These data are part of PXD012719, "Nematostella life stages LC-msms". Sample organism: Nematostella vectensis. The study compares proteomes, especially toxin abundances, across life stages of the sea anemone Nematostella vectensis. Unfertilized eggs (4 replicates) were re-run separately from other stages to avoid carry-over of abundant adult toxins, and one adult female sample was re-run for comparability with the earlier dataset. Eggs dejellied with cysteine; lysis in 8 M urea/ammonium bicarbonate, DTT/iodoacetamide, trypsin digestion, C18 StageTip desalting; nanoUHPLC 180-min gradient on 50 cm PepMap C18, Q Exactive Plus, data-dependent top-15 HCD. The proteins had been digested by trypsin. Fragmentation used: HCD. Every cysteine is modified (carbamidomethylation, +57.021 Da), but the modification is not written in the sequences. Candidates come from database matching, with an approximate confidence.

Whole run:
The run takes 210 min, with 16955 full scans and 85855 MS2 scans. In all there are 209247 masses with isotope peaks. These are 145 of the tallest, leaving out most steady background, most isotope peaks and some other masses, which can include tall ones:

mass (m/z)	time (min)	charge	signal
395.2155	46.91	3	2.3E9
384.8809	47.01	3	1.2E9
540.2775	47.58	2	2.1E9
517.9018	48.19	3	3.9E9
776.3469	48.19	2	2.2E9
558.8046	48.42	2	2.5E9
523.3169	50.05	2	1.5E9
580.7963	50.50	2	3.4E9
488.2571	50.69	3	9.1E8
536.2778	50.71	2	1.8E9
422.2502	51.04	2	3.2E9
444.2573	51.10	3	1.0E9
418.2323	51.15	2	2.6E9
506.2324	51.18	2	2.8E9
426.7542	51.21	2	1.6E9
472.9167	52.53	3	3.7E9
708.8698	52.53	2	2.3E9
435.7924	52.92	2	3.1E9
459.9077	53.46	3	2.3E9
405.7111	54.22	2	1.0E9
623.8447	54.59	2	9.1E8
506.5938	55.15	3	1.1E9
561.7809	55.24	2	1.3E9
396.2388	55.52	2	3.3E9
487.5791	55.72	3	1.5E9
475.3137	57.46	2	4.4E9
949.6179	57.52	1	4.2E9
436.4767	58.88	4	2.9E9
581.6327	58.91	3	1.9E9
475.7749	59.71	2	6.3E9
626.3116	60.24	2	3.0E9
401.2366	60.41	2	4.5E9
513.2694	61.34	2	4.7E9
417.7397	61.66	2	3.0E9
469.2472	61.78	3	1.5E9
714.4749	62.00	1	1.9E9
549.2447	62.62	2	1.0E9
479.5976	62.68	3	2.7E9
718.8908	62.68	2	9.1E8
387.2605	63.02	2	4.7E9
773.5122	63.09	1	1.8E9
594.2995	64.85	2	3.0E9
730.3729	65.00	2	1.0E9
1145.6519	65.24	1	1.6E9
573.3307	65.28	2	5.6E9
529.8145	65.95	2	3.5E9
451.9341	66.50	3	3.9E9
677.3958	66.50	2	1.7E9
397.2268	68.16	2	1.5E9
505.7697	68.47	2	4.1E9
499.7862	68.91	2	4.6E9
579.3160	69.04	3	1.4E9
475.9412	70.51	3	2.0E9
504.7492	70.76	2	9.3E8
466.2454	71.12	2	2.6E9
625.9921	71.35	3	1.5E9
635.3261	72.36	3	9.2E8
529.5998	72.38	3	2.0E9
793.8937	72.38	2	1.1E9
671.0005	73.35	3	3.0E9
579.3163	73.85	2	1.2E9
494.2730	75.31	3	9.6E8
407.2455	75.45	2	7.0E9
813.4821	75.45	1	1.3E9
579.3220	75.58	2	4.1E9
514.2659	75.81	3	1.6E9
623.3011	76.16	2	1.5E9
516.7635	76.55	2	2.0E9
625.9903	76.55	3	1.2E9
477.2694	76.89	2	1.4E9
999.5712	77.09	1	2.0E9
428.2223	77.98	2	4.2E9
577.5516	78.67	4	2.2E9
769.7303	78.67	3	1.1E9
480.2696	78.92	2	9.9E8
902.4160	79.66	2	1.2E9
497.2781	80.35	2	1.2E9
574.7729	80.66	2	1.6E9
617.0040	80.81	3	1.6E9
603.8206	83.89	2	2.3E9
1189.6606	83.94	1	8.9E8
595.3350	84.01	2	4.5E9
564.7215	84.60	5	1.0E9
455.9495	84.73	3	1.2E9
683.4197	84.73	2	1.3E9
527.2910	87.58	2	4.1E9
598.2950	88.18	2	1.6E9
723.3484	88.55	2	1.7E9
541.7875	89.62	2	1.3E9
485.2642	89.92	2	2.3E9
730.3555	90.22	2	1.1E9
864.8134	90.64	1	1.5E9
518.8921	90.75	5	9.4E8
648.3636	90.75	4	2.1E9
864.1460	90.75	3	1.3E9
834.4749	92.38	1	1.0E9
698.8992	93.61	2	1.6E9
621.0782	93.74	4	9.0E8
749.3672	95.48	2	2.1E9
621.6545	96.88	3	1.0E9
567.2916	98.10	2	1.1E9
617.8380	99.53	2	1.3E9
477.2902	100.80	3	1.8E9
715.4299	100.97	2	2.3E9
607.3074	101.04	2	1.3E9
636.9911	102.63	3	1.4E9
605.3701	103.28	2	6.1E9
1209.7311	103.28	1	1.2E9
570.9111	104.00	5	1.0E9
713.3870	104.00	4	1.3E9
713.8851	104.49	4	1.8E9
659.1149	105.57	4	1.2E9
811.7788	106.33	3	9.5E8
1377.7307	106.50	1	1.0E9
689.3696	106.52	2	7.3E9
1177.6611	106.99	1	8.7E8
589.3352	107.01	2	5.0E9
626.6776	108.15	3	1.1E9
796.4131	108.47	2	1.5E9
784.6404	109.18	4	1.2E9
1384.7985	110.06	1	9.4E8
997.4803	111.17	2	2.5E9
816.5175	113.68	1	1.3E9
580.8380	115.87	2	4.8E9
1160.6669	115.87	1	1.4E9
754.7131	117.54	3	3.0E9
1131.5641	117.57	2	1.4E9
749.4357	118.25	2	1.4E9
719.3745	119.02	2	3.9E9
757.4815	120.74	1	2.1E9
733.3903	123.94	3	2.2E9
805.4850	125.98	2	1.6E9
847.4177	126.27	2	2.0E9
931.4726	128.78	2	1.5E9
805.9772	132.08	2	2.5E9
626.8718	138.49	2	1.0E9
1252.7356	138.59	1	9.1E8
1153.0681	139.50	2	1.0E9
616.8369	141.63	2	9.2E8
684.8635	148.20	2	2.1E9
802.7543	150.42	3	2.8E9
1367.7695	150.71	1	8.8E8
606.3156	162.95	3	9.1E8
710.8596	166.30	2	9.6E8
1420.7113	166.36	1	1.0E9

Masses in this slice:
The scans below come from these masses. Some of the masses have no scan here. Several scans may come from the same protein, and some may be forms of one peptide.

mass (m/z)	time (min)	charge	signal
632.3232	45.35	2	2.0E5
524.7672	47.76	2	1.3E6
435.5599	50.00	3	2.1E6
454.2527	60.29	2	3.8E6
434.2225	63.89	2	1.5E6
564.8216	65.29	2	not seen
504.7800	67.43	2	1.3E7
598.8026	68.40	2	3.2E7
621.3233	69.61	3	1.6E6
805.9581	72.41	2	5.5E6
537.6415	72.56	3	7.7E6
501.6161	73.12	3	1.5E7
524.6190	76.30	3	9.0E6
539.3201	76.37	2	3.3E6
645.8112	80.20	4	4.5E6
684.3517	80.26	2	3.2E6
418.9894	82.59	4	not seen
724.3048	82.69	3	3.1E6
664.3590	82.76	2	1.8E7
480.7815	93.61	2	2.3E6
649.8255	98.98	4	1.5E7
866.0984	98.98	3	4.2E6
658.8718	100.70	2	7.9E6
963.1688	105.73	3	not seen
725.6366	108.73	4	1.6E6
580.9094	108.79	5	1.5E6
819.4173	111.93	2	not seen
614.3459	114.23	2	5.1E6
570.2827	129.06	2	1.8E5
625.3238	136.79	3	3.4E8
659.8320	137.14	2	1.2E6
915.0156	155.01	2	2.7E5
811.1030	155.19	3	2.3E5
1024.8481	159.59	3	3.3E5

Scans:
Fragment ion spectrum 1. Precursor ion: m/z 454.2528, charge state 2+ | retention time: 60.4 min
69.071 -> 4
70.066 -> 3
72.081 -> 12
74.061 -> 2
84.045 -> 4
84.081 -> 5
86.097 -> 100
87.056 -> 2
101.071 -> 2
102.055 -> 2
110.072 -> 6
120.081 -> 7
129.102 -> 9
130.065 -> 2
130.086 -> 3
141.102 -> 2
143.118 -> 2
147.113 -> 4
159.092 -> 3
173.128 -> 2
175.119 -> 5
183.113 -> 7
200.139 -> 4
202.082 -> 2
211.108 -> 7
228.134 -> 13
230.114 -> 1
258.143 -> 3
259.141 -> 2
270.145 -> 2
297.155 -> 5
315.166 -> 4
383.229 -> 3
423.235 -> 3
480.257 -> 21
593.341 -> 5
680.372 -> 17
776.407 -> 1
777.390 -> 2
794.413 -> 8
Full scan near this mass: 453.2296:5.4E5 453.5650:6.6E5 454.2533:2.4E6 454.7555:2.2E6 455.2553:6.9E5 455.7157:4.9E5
Top candidate: INSLGFTR
Assignment confidence: 0.99
Protein: Cytochrome b-c1 complex subunit Rieske, mitochondrial (NEMVEDRAFT_v1g212662, A7SI73)
Identified fragments: immonium L/I 86.097; y4 480.257; y6 680.372; b2 228.134; y7 794.413; b2-NH3 211.108; immonium F 120.081; b3-H2O 297.155; y1 175.119; y5 593.341; b3 315.166; a2 200.139; y3 423.235; internal-SLG 258.143; immonium T 74.061; y7-NH3 777.390; y2-NH3 259.141; immonium N 87.056; internal-NS 202.082; y7-H2O 776.407

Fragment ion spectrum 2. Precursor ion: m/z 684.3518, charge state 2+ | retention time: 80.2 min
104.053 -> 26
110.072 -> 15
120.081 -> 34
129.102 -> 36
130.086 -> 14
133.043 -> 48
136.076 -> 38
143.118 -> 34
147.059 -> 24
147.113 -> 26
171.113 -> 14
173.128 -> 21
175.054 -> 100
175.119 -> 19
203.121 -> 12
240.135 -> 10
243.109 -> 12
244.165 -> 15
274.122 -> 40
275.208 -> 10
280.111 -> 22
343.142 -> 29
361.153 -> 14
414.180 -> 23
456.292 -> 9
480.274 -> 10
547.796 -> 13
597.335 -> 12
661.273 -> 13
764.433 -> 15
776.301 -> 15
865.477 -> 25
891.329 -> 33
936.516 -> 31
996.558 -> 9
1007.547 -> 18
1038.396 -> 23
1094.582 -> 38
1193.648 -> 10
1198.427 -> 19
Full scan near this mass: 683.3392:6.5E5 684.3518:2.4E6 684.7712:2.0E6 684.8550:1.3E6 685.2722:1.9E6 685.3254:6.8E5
Top candidate: (carb)-MVSAATFQDVKK
Assignment confidence: 0.90
Protein: ADF-H domain-containing protein (NEMVEDRAFT_v1g236923, A7S4X7)
Identified fragments: b1 175.054; b2 274.122; y10 1094.582; y1-H2O 129.102; immonium F 120.081; y8 936.516; b3-H2O 343.142; immonium M 104.053; y1 147.113; y7 865.477; a1 147.059; b4-H2O 414.180; y9 1007.547; y6 764.433; y1-NH3 130.086; b3 361.153; y10 2+ 547.796; y11 2+ 597.335; y2 275.208; y11 1193.648

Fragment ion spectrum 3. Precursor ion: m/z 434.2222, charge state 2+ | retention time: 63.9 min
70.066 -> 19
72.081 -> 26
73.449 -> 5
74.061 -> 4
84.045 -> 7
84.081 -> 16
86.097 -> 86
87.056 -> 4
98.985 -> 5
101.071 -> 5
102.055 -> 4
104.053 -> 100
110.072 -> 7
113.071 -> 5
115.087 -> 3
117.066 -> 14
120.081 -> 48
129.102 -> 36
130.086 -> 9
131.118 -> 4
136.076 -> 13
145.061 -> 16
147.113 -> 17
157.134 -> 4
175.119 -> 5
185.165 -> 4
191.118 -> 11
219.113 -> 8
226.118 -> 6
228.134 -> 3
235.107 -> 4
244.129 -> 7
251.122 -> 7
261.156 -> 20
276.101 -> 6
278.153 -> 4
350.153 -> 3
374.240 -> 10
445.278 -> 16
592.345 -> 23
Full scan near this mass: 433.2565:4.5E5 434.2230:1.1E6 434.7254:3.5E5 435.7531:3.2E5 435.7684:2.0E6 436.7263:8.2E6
Top candidate: SGMFALNK
Assignment confidence: 0.99
Protein: Proteasome activator complex subunit 3 (NEMVEDRAFT_v1g180943, A7RQX5)
Identified fragments: immonium M 104.053; immonium L/I 86.097; immonium F 120.081; y1-H2O 129.102; y5 592.345; y2 261.156; y1 147.113; immonium K-NH3 84.081; b2 145.061; y4 445.278; a2 117.066; internal-FA-CO 191.118; y3 374.240; y1-NH3 130.086; internal-FA 219.113; y2-NH3 244.129; b3 276.101; immonium N 87.056; internal-LN 228.134; internal-MFA 350.153

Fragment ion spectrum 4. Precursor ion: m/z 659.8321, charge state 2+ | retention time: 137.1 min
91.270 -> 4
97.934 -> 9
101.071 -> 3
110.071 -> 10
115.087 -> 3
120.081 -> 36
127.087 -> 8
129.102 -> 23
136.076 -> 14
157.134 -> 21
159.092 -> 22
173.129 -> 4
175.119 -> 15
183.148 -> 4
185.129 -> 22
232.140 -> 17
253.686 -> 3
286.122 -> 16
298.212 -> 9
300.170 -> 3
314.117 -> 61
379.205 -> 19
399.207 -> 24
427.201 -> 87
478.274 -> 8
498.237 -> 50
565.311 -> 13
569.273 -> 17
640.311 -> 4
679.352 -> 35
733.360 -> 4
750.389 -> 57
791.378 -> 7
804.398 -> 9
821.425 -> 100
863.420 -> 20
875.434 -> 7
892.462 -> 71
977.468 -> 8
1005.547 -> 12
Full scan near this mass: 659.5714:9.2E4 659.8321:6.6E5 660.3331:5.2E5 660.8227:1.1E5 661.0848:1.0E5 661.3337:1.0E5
Top candidate: no reliable match

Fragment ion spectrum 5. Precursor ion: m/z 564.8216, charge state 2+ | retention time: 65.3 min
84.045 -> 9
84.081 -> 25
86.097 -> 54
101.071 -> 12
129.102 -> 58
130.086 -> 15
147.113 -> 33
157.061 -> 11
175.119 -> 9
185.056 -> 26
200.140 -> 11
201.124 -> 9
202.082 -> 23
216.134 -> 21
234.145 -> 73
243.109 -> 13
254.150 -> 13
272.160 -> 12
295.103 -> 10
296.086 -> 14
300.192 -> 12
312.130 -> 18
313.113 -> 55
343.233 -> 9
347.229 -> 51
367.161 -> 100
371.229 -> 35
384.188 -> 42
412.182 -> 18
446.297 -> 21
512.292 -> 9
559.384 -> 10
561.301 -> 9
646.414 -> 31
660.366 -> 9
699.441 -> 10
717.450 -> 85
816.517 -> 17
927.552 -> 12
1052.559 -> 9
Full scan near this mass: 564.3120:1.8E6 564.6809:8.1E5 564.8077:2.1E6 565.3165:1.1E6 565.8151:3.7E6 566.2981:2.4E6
Top candidate: GNALLVGVGGSGK
Assignment confidence: 0.60
Protein: AAA+ ATPase domain-containing protein (NEMVEDRAFT_v1g159788, A7RKK0), if the peptide is right
Identified fragments: y1-H2O 129.102; immonium L/I 86.097; y1 147.113; immonium K-NH3 84.081; y1-NH3 130.086; b3 243.109; y8 660.366; y7 561.301

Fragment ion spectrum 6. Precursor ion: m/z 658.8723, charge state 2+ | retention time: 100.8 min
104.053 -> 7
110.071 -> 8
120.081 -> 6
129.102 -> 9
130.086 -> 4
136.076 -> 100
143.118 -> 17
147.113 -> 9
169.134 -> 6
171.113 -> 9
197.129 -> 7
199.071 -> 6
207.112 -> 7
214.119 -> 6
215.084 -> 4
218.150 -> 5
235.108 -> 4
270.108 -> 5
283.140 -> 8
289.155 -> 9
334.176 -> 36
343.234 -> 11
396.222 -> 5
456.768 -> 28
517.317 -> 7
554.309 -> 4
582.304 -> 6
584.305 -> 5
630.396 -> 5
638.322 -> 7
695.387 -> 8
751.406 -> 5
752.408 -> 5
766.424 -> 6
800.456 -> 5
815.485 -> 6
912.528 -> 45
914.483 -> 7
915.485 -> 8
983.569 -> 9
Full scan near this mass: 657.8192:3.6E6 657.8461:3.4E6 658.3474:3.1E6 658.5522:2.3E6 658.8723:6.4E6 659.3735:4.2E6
Top candidate: GLYAPGQLWLAK
Assignment confidence: 0.99
Protein: Signal peptidase complex catalytic subunit SEC11 (NEMVEDRAFT_v1g166728, A7S5L9)
Identified fragments: immonium Y 136.076; y8 912.528; b3 334.176; y8 2+ 456.768; a2 143.118; y1 147.113; b2 171.113; y1-H2O 129.102; y9 983.569; internal-PGQLWL 695.387; internal-PGQ 283.140; internal-YA-CO 207.112; y4 517.317; internal-PGQLW 582.304; y7 815.485; internal-PGQL 396.222; y2 218.150; y5 630.396; y1-NH3 130.086; internal-YA 235.108

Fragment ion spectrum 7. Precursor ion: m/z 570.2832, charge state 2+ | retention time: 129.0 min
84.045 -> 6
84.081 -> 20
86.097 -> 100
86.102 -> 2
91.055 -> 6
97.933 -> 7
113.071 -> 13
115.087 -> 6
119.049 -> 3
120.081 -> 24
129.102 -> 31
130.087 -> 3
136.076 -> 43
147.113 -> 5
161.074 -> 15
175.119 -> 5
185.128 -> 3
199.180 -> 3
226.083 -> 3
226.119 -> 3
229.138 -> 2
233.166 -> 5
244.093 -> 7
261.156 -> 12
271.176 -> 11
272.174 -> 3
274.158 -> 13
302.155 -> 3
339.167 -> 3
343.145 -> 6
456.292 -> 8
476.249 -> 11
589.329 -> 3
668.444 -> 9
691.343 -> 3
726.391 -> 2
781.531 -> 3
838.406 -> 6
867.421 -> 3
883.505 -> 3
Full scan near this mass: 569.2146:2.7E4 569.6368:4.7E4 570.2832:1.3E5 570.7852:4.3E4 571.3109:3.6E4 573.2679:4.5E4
Top candidate: none found

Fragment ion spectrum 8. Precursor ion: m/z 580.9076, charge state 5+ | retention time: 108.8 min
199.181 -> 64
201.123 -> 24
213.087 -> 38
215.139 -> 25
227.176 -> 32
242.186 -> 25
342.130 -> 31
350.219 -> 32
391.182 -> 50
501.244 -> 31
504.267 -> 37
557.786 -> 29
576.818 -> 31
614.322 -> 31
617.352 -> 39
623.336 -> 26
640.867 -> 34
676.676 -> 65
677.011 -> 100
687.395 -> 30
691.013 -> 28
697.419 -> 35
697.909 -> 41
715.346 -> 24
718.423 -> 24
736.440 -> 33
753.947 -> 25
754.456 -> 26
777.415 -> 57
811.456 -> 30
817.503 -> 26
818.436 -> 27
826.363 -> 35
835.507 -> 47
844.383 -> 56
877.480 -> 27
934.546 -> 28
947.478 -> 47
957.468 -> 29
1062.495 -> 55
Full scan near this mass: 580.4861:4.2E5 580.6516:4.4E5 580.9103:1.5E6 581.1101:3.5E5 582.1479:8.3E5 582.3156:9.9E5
Top candidate: IVHYDSELLLQGVHDHVDIVLLKDE with an M+1 precursor
Assignment confidence: 0.60
Alternatives: IVHYDSELLLQ(deam)GVHDHVDIVLLKDE (0.25)
Protein: Costars family protein v1g158749 (v1g158749, A7RHL5)
Identified fragments under the best match: b7 844.383; y3 391.182; y5 617.352; y4 504.267; b3 350.219; b8 957.468; b18 3+ 691.013; b6 715.346

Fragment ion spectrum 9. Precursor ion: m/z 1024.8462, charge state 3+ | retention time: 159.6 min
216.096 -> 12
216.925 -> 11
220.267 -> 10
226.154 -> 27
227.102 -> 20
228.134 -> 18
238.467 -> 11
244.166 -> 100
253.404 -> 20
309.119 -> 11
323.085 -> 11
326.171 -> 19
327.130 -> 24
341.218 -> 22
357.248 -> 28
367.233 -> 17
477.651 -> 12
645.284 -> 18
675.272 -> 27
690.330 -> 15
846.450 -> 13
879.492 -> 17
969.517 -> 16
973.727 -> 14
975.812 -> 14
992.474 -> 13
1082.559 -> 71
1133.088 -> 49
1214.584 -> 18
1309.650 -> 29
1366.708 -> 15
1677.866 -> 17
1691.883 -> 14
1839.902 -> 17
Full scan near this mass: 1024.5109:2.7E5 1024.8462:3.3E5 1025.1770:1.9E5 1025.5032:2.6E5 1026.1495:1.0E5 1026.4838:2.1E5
Top candidate: ESQSNFLTPEVFGDILYNHFLFDIPK with an M+2 precursor
Assignment confidence: 0.90
Protein: CUE domain-containing protein (NEMVEDRAFT_v1g122106, A7SKY0)
Identified fragments: y2 244.166; y18 2+ 1082.559; y19 2+ 1133.088; y3 357.248; y2-H2O 226.154; b6-H2O 675.272; b3-H2O 327.130; internal-PE 227.102; internal-PEV 326.171; internal-PEVFGD 645.284; b11-H2O 1214.584; y7 879.492; y16 2+ 969.517; y14 1691.883; y14 2+ 846.450; internal-SQ 216.096

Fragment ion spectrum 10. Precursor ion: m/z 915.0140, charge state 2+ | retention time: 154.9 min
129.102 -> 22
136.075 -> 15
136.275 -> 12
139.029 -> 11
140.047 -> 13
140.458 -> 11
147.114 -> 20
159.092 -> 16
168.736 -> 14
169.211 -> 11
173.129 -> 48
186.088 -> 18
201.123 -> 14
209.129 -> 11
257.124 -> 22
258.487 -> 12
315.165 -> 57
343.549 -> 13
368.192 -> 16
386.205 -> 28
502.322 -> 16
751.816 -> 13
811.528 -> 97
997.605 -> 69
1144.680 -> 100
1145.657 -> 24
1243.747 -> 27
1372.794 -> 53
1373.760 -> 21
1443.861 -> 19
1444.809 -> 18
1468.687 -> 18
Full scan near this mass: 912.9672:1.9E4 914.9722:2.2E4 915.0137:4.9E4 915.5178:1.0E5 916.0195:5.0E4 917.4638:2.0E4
Top candidate: SLNAAEVFWPVLLELK
Assignment confidence: 0.99
Protein: Microtubule-actin cross-linking factor 1 (NEMVEDRAFT_v1g189121, A7SF35)
Identified fragments: y9 1144.680; y7 811.528; y8 997.605; b3 315.165; y11 1372.794; a2 173.129; b4 386.205; y10 1243.747; internal-NAA 257.124; y1-H2O 129.102; y1 147.114; internal-NA 186.088; y4 502.322; b4-H2O 368.192; immonium W 159.092; b2 201.123

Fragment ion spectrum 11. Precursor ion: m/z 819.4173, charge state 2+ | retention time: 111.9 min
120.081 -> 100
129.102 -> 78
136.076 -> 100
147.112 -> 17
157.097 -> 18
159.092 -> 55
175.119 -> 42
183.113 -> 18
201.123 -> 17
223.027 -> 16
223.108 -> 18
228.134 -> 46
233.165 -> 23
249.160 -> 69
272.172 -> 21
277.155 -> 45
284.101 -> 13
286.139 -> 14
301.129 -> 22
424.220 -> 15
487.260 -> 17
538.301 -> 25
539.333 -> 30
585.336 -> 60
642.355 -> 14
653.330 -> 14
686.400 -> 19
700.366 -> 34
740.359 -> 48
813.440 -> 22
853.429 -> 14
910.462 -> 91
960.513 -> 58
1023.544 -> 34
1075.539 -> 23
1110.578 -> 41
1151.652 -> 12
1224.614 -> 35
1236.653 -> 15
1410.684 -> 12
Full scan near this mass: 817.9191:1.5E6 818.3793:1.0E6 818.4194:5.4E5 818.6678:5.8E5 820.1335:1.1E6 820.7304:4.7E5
Top candidate: LNWNSLGISDYVTR
Assignment confidence: 0.99
Protein: AAA+ ATPase domain-containing protein (NEMVEDRAFT_v1g245829, A7SK91)
Identified fragments: immonium Y 136.076; y8 910.462; immonium W 159.092; y6 740.359; b2 228.134; y1 175.119; y10 1110.578; y11 1224.614; y9 1023.544; y4 538.301; internal-NW 301.129; internal-SL-H2O 183.113; internal-SL 201.123; y5 653.330; y7 853.429; y12 1410.684

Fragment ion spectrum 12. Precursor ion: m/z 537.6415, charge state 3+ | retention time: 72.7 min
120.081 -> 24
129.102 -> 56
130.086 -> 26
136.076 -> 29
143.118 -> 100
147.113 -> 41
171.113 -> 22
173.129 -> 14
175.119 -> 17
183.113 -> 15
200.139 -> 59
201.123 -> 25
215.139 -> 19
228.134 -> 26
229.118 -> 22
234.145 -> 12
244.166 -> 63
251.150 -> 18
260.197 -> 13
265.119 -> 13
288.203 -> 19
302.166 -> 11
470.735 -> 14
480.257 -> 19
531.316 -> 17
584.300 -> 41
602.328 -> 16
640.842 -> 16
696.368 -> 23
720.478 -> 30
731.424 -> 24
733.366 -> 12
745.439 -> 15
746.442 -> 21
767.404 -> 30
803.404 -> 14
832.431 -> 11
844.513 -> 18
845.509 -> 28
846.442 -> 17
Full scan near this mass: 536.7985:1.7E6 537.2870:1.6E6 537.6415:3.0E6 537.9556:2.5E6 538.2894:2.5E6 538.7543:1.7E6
Top candidate: HIISSTGALSLSTVPK
Assignment confidence: 0.90
Protein: Dihydrolipoyl dehydrogenase (NEMVEDRAFT_v1g177276, A7RFT6)
Identified fragments: y2 244.166; y1-H2O 129.102; y1 147.113; b8 767.404; y1-NH3 130.086; y7 731.424; b7 696.368; y8 844.513; b2 251.150; y5 531.316

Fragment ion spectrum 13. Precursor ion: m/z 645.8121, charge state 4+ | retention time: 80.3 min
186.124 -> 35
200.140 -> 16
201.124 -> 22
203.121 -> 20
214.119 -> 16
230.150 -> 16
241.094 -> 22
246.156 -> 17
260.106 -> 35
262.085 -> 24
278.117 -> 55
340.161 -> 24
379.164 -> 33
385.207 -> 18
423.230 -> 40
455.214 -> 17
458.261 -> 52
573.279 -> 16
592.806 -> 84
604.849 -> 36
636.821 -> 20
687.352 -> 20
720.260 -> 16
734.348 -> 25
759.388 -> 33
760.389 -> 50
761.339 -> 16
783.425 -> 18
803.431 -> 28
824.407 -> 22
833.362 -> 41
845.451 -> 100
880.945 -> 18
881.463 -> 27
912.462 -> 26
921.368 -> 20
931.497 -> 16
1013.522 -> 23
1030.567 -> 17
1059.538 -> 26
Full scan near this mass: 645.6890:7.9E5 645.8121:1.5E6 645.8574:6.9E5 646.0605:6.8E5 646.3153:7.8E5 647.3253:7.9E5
Top candidate: VSSCGNDVLESLEAGEEKDDLKGK with an M+1 precursor
Assignment confidence: 0.60
Protein: Microtubule-actin cross-linking factor 1 (NEMVEDRAFT_v1g189121, A7SF35), if the peptide is right
Identified fragments: y2-H2O 186.124; y15 2+ 824.407; y16 2+ 880.945; b7 720.260

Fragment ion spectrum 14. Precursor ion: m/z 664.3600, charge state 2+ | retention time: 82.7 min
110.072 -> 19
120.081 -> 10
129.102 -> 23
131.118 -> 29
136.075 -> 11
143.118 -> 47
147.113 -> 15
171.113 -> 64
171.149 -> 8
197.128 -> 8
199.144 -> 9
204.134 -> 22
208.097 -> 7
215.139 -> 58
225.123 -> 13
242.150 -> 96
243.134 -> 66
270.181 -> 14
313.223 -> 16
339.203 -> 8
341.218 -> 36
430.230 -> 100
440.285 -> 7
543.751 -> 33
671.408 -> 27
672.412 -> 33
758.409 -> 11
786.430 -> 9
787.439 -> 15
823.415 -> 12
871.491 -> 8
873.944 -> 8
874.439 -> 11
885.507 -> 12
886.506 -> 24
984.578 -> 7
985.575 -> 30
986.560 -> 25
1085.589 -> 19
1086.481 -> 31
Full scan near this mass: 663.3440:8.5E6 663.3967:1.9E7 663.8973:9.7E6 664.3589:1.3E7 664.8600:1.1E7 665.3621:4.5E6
Top candidate: IEVDLNTIPEGK
Assignment confidence: 0.99
Protein: Cytochrome b-c1 complex subunit Rieske, mitochondrial (NEMVEDRAFT_v1g212662, A7SI73)
Identified fragments: y4 430.230; b2 243.134; a2 215.139; y1-H2O 129.102; y2 204.134; y10 1085.589; y1 147.113; b2-H2O 225.123; y7 758.409; y8 871.491

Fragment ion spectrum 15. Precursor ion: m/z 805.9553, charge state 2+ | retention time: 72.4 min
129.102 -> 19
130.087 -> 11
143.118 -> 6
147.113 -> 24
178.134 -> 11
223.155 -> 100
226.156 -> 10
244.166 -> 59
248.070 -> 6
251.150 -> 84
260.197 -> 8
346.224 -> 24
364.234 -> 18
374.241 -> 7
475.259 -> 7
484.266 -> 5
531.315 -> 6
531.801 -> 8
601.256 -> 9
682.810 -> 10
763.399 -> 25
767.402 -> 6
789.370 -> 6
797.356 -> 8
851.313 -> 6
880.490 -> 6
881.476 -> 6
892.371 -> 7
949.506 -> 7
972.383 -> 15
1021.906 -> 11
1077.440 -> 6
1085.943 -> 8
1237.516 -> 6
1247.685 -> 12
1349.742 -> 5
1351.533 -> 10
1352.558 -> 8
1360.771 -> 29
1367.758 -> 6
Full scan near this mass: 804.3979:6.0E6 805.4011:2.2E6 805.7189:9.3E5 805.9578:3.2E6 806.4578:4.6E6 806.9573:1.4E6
The same neutral mass as scan 12, in a different charge state and at about the same time. The peaks in common include that scan's b2, b8, y1, y2 and y5.
Top candidate: HIISSTGALSLSTVPK
Assignment confidence: 0.90
Protein: Dihydrolipoyl dehydrogenase (NEMVEDRAFT_v1g177276, A7RFT6)
Identified fragments: a2 223.155; b2 251.150; y2 244.166; y14 1360.771; b3-H2O 346.224; y1 147.113; y1-H2O 129.102; b3 364.234; y13 1247.685; y1-NH3 130.087; y2-H2O 226.156; b11-H2O 2+ 531.801; b10-H2O 949.506; b10-H2O 2+ 475.259; b9 880.490; b14 1367.758; b8 767.402; y5 531.315; b14-H2O 1349.742; b10 2+ 484.266

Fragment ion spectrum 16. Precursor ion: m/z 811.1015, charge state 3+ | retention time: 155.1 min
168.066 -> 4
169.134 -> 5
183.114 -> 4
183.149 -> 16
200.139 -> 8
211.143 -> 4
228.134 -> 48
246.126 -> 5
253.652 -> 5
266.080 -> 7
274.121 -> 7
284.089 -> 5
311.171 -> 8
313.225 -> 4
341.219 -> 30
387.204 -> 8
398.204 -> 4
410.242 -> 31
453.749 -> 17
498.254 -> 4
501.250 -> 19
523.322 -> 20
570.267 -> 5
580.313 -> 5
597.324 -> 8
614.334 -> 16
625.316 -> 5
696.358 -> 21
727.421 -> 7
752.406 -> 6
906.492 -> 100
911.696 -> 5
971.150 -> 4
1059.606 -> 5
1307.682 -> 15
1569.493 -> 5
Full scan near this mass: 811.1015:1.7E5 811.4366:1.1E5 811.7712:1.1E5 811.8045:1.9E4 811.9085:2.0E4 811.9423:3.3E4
Top candidate: unknown

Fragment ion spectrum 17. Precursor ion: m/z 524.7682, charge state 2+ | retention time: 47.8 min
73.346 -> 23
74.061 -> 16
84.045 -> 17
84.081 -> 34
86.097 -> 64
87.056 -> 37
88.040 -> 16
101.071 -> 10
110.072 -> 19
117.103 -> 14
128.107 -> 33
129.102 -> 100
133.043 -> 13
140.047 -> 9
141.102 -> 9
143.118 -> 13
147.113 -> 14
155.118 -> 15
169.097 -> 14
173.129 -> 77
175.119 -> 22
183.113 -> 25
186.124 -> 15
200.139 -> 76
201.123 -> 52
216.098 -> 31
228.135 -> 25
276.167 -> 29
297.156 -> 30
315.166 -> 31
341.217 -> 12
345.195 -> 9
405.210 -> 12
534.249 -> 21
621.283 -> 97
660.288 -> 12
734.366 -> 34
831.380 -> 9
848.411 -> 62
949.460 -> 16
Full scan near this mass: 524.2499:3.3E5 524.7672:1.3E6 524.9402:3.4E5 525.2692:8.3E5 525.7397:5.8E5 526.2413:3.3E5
Top candidate: VTNLSEETR
Assignment confidence: 0.99
Protein: Eukaryotic translation initiation factor 3 subunit G (v1g171563, A7SKE9)
Identified fragments: y5 621.283; a2 173.129; internal-NL-CO 200.139; immonium L/I 86.097; y7 848.411; b2 201.123; immonium N 87.056; y6 734.366; b3 315.166; internal-TN 216.098; b3-H2O 297.156; y2 276.167; b2-H2O 183.113; internal-NL 228.135; y1 175.119; y4 534.249; immonium E-H2O 84.045; immonium T 74.061; y8 949.460; y3 405.210; y7-NH3 831.380

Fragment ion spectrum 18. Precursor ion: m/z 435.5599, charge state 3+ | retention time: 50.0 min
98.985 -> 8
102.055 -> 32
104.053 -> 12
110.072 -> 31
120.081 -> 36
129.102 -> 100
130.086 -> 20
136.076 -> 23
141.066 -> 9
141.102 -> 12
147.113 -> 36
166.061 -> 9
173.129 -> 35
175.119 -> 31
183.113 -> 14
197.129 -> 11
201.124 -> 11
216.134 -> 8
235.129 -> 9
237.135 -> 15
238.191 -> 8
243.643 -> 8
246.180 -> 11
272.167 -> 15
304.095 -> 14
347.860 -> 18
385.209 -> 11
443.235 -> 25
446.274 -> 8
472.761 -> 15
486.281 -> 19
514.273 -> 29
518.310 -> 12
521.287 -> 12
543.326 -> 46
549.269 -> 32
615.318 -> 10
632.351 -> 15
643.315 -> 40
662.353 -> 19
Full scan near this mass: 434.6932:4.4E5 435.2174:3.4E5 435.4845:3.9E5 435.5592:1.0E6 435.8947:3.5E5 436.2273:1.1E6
Top candidate: ARTNAEIDGMVK
Assignment confidence: 0.99
Protein: Dihydrolipoyl dehydrogenase (NEMVEDRAFT_v1g177276, A7RFT6)
Identified fragments: y1-H2O 129.102; b6 643.315; y1 147.113; immonium E 102.055; y5 549.269; b5 514.273; b4 443.235; y1-NH3 130.086; a5 486.281; y6 662.353; internal-DGM 304.095; immonium M 104.053; y2 246.180; a6 615.318

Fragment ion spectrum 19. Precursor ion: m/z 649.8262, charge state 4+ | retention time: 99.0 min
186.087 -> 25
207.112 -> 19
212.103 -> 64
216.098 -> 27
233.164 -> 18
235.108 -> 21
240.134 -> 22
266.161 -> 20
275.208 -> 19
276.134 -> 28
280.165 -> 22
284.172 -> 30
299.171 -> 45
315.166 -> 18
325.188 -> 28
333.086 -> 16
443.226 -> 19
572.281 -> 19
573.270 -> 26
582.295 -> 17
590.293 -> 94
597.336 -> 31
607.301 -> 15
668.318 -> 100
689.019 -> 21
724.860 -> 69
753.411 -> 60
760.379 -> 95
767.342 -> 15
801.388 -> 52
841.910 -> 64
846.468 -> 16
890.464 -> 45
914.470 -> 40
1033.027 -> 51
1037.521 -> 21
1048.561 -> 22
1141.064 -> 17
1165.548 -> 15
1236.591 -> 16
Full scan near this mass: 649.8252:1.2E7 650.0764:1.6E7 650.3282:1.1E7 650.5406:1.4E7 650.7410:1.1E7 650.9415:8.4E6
Top candidate: FQTNVPNIYAIGDCIHGPMLAHK
Assignment confidence: 0.99
Protein: Dihydrolipoyl dehydrogenase (NEMVEDRAFT_v1g177276, A7RFT6)
Identified fragments: y12 2+ 668.318; y14 2+ 760.379; b5 590.293; y13 2+ 724.860; y15 2+ 841.910; internal-PN 212.103; y7 753.411; b7 801.388; y8 890.464; b8 914.470; y2 284.172; b2 276.134; internal-PNI 325.188; internal-TN 216.098; b5-NH3 573.270; internal-YA 235.108; y2-H2O 266.161; internal-YA-CO 207.112; b5-H2O 572.281; internal-QTNV 443.226; internal-TNV 315.166; y10 2+ 582.295; internal-GDC 333.086

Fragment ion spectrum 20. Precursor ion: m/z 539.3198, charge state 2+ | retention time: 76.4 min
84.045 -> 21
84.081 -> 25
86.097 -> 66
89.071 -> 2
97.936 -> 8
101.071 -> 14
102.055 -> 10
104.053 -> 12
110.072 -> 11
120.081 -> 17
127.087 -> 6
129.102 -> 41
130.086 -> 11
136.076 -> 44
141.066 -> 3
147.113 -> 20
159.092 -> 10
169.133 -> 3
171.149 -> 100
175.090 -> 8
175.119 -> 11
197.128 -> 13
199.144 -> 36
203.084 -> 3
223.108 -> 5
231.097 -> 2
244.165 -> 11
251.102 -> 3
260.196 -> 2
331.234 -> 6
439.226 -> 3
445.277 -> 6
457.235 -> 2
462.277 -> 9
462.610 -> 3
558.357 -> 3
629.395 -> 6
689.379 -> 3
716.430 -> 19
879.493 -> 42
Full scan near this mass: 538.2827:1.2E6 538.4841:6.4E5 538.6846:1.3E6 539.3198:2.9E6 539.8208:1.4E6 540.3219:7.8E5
Top candidate: VVYSALNALK
Assignment confidence: 0.99
Protein: Anoctamin (NEMVEDRAFT_v1g10892, A7STD6)
Identified fragments: a2 171.149; immonium L/I 86.097; immonium Y 136.076; y8 879.493; y1-H2O 129.102; b2 199.144; immonium K-NH3 84.081; y1 147.113; y7 716.430; y1-NH3 130.086; y6 629.395; y4 445.277; y3 331.234; internal-YS-CO 223.108; internal-YS 251.102; y5 558.357; y2 260.196

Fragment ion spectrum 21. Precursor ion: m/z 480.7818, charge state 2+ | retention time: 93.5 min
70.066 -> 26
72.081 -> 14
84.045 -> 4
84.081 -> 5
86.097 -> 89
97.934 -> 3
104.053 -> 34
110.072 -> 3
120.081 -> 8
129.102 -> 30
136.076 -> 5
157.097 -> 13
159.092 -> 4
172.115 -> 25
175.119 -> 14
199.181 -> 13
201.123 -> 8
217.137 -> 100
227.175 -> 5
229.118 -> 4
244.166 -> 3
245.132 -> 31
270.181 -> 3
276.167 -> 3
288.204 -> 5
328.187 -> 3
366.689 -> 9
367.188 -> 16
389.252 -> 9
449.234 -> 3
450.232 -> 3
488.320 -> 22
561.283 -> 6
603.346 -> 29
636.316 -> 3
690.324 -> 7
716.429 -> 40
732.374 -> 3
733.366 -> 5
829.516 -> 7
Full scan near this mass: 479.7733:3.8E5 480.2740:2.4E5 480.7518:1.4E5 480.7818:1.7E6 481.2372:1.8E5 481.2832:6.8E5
Top candidate: MLLDVITR
Assignment confidence: 0.99
Protein: Bactericidal permeability-increasing protein (NEMVEDRAFT_v1g239167, A7RLN8)
Identified fragments: a2 217.137; immonium L/I 86.097; y6 716.429; immonium M 104.053; b2 245.132; y5 603.346; y4 488.320; y1 175.119; immonium V 72.081; internal-LL-CO 199.181; y3 389.252; internal-LD-CO 201.123; y7 829.516; internal-LL 227.175; internal-LD 229.118; y2 276.167; internal-LDV 328.187

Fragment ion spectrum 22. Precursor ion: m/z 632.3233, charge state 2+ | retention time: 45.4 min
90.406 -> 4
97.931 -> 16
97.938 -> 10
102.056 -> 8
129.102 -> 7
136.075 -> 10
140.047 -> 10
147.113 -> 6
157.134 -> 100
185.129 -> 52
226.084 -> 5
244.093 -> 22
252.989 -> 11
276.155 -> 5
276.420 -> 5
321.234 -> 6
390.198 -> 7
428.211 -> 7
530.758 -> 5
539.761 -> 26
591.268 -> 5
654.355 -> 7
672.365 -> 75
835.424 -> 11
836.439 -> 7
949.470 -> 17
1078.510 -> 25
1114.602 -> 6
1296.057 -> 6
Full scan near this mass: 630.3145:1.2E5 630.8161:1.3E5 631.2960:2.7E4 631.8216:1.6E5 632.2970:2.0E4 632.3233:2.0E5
Top candidate: no confident match

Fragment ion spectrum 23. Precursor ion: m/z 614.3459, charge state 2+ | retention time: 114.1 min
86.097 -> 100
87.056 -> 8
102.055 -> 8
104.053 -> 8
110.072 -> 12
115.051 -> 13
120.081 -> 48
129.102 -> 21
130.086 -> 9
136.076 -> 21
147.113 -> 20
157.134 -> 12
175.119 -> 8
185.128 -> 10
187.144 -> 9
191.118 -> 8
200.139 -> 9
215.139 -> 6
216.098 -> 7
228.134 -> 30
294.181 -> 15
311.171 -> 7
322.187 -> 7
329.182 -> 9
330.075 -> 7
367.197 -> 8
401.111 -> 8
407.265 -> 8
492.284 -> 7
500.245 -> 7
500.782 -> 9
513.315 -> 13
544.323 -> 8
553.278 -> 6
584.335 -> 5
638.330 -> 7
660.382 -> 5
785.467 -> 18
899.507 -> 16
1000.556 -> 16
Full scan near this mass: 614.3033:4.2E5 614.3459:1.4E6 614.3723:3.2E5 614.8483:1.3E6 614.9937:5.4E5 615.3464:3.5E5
Top candidate: (carb)-ALTNGIAHLFK
Assignment confidence: 0.85
Protein: Dihydrolipoyl dehydrogenase (NEMVEDRAFT_v1g177276, A7RFT6)
Identified fragments: immonium L/I 86.097; immonium F 120.081; b2 228.134; y1-H2O 129.102; y1 147.113; y7 785.467; y8 899.507; y9 1000.556; y2 294.181; b1 115.051; immonium H 110.072; internal-IA-CO 157.134; internal-IA 185.128; b3 329.182; internal-LT-CO 187.144; y1-NH3 130.086; y9 2+ 500.782; a2 200.139; y4 544.323; y3 407.265; a1 87.056; b5 500.245; b3-H2O 311.171; internal-TN 216.098; internal-IAH 322.187; internal-LT 215.139

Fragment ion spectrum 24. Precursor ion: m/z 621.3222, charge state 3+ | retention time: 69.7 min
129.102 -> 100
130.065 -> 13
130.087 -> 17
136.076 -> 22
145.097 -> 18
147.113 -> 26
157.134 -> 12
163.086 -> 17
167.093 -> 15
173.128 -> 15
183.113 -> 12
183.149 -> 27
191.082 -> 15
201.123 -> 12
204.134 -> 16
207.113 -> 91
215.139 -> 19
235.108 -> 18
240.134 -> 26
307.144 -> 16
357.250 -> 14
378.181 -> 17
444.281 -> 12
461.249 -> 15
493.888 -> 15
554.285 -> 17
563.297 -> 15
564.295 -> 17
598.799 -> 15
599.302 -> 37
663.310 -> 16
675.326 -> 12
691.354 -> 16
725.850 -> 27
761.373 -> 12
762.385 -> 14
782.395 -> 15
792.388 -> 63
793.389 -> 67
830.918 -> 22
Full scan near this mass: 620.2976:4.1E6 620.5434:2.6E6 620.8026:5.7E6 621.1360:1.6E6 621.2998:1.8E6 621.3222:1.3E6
Top candidate: ISPITGHQEQYYSPLK with an M+1 precursor
Assignment confidence: 0.90
Protein: Anoctamin (NEMVEDRAFT_v1g10892, A7STD6)
Identified fragments: y1-H2O 129.102; y12 2+ 725.850; y1 147.113; y14 2+ 830.918; immonium Y 136.076; y1-NH3 130.087; y14 3+ 554.285; y13 2+ 782.395; a2 173.128; y3 357.250; y11 2+ 675.326; b2 201.123; y4 444.281; b2-H2O 183.113

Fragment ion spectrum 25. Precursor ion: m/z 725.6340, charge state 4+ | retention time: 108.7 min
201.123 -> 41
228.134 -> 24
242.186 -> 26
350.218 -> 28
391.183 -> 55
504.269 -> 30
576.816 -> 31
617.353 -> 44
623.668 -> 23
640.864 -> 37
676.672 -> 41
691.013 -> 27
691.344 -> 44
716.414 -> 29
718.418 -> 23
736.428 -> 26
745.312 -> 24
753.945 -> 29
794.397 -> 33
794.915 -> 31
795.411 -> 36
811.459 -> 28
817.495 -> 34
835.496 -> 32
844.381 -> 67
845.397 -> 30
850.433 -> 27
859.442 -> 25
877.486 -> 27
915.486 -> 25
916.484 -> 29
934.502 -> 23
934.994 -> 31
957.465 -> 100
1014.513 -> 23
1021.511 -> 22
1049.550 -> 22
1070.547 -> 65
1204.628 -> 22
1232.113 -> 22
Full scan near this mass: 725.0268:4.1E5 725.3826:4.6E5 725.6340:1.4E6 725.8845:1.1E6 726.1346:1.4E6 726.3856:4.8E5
Top candidate: IVHYDSELLLQGVHDHVDIVLLKDE
Assignment confidence: 0.90
Protein: Costars family protein v1g158749 (v1g158749, A7RHL5)
Identified fragments: b8 957.465; b7 844.381; b9 1070.547; y3 391.183; y5 617.353; b18 3+ iso1 691.344; y14 2+ iso1 795.411; b14-NH3 2+ 794.397; y14 2+ 794.915; y4 504.269; y6 716.414; b3 350.218; b18 3+ 691.013; y15-NH3 2+ 850.433; internal-LK 242.186; y16 2+ 915.486

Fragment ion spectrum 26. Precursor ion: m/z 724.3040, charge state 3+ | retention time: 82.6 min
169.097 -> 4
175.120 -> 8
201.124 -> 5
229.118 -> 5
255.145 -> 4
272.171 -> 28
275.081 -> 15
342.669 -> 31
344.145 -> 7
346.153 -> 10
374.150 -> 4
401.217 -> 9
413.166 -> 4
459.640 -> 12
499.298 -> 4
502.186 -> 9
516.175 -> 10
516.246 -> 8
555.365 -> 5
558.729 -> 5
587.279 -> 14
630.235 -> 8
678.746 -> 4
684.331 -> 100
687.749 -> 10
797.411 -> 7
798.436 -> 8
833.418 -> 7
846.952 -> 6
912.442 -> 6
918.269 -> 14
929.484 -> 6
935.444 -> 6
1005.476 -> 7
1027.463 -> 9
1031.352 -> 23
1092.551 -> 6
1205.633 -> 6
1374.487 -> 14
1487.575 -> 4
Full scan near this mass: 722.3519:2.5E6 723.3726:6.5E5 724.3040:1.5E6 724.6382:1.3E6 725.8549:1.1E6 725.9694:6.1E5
Top candidate: unassigned

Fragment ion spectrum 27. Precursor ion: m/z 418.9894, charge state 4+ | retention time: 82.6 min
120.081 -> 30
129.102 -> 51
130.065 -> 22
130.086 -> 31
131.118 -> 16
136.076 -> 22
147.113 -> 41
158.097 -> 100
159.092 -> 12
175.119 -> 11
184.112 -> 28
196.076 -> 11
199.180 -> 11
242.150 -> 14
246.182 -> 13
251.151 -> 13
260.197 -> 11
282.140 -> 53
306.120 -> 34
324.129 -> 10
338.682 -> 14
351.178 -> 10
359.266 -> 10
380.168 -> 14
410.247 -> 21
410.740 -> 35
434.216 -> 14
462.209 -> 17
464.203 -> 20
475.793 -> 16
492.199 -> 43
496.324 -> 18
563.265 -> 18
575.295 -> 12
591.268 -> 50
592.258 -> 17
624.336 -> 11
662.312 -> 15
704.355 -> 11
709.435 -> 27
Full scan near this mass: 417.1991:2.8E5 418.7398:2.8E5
Top candidate: EGHWVILQNVHLVK with an M+1 precursor
Assignment confidence: 0.99
Protein: AAA+ ATPase domain-containing protein (NEMVEDRAFT_v1g159788, A7RKK0)
Identified fragments: y1-H2O 129.102; b5-H2O 591.268; b4-H2O 492.199; y1 147.113; y7-NH3 2+ 410.740; b3-H2O 306.120; y1-NH3 130.086; y6 709.435; y4 496.324; y8 2+ 475.793; y2 246.182; immonium W 159.092; b6-H2O 704.355; internal-NVH 351.178; y3 359.266; b3 324.129

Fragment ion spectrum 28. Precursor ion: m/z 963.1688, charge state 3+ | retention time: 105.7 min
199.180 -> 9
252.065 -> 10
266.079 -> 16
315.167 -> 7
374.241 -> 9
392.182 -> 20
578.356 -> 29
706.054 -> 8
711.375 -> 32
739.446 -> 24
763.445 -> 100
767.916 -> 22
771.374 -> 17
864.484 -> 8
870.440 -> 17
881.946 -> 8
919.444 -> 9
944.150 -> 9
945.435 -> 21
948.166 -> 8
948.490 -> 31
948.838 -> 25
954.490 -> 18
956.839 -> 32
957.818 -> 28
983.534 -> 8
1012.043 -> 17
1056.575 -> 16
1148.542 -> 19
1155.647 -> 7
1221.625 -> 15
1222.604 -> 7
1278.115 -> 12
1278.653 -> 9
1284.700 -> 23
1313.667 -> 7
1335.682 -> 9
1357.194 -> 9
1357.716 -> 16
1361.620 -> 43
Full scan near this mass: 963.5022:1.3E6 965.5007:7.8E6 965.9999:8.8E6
Top candidate: VTNLSEETRESDLQELFRPLGPISR with an M+1 precursor
Assignment confidence: 0.60
Protein: Eukaryotic translation initiation factor 3 subunit G (v1g171563, A7SKE9), if the peptide is right
Identified fragments: y13 2+ 763.445; b12 1361.620; p-H2O 3+ 956.839; y10 2+ 578.356; y7 739.446; y21-NH3 2+ 1221.625; y15 2+ 864.484; b3 315.167

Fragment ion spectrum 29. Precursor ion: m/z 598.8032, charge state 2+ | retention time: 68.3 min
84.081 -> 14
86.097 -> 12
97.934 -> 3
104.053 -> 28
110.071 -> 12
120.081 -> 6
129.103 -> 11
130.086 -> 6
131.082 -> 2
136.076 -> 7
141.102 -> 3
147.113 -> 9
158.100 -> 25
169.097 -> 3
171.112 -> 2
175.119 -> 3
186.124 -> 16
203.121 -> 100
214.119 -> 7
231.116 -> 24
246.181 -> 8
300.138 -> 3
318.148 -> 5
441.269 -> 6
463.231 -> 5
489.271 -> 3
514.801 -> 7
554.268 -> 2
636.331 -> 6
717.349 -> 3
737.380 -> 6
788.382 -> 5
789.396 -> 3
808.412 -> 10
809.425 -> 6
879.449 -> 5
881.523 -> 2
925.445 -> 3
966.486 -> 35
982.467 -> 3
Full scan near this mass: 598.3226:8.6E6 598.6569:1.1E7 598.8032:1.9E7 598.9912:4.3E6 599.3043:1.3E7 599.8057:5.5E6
Top candidate: MVSAATFQDVK
Assignment confidence: 0.99
Protein: ADF-H domain-containing protein (NEMVEDRAFT_v1g236923, A7S4X7)
Identified fragments: a2 203.121; y9 966.486; immonium M 104.053; b2 231.116; immonium K-NH3 84.081; y1-H2O 129.103; y7 808.412; y1 147.113; y2 246.181; y5 636.331; immonium F 120.081; y6 737.380; y1-NH3 130.086; y8 879.449; b3 318.148; y4 489.271; b3-H2O 300.138

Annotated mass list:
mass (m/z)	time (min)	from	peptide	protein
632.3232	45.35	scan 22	not assigned	-
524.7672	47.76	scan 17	VTNLSEETR	v1g171563
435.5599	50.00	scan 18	ARTNAEIDGMVK	Dihydrolipoyl dehydrogenase (A7RFT6)
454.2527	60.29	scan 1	INSLGFTR	Cytochrome b-c1 complex subunit Rieske, mitochondrial (A7SI73)
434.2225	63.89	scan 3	SGMFALNK	Proteasome activator complex subunit 3 (A7RQX5)
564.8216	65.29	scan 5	GNALLVGVGGSGK (uncertain)	AAA+ ATPase domain-containing protein (A7RKK0), if the peptide is right
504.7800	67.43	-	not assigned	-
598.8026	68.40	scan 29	MVSAATFQDVK	ADF-H domain-containing protein (A7S4X7)
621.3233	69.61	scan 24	ISPITGHQEQYYSPLK with an M+1 precursor	Anoctamin (A7STD6)
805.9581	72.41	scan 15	HIISSTGALSLSTVPK	Dihydrolipoyl dehydrogenase (A7RFT6)
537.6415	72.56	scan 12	HIISSTGALSLSTVPK	Dihydrolipoyl dehydrogenase (A7RFT6)
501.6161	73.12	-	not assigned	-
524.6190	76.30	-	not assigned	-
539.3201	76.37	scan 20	VVYSALNALK	Anoctamin (A7STD6)
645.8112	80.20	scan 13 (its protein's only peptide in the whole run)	VSSCGNDVLESLEAGEEKDDLKGK with an M+1 precursor (uncertain)	Microtubule-actin cross-linking factor 1 (A7SF35), if the peptide is right (rests on one peptide)
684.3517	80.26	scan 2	(carb)-MVSAATFQDVKK	ADF-H domain-containing protein (A7S4X7)
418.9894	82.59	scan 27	EGHWVILQNVHLVK with an M+1 precursor	AAA+ ATPase domain-containing protein (A7RKK0)
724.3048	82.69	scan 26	not assigned	-
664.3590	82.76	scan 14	IEVDLNTIPEGK	Cytochrome b-c1 complex subunit Rieske, mitochondrial (A7SI73)
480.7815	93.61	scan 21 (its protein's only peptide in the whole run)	MLLDVITR	Bactericidal permeability-increasing protein (A7RLN8) (rests on one peptide)
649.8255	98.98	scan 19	FQTNVPNIYAIGDCIHGPMLAHK	Dihydrolipoyl dehydrogenase (A7RFT6)
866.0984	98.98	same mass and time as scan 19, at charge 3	FQTNVPNIYAIGDCIHGPMLAHK	Dihydrolipoyl dehydrogenase (A7RFT6)
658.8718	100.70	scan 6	GLYAPGQLWLAK	Signal peptidase complex catalytic subunit SEC11 (A7S5L9)
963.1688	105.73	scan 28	VTNLSEETRESDLQELFRPLGPISR with an M+1 precursor (uncertain)	v1g171563, if the peptide is right
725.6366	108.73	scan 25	IVHYDSELLLQGVHDHVDIVLLKDE	v1g158749
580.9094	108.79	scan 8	IVHYDSELLLQGVHDHVDIVLLKDE with an M+1 precursor (uncertain)	v1g158749
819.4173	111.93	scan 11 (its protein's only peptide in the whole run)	LNWNSLGISDYVTR	AAA+ ATPase domain-containing protein (A7SK91) (rests on one peptide)
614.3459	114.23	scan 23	(carb)-ALTNGIAHLFK	Dihydrolipoyl dehydrogenase (A7RFT6)
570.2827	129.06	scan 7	not assigned	-
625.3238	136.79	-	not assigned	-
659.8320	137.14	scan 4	not assigned	-
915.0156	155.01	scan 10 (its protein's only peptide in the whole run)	SLNAAEVFWPVLLELK	Microtubule-actin cross-linking factor 1 (A7SF35) (rests on one peptide)
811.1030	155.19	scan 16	not assigned	-
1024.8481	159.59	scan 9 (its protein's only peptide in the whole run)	ESQSNFLTPEVFGDILYNHFLFDIPK with an M+2 precursor	CUE domain-containing protein (A7SKY0) (rests on one peptide)

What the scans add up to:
- Scans 1 and 14: 2 peptides of Cytochrome b-c1 complex subunit Rieske, mitochondrial (NEMVEDRAFT_v1g212662, A7SI73). These scans cover residues 6-13 and 138-149 of its 260 residues.
- Scans 2 and 29: 2 peptides of ADF-H domain-containing protein (NEMVEDRAFT_v1g236923, A7S4X7). These scans cover residues 99-110 of its 140 residues.
- Scans 12, 15, 18, 19 and 23: 4 peptides of Dihydrolipoyl dehydrogenase (NEMVEDRAFT_v1g177276, A7RFT6). These scans cover residues 135-145, 201-216, 345-367 and 431-442 of its 511 residues.
- Scans 20 and 24: 2 peptides of Anoctamin (NEMVEDRAFT_v1g10892, A7STD6). These scans cover residues 56-65 and 222-237 of its 567 residues.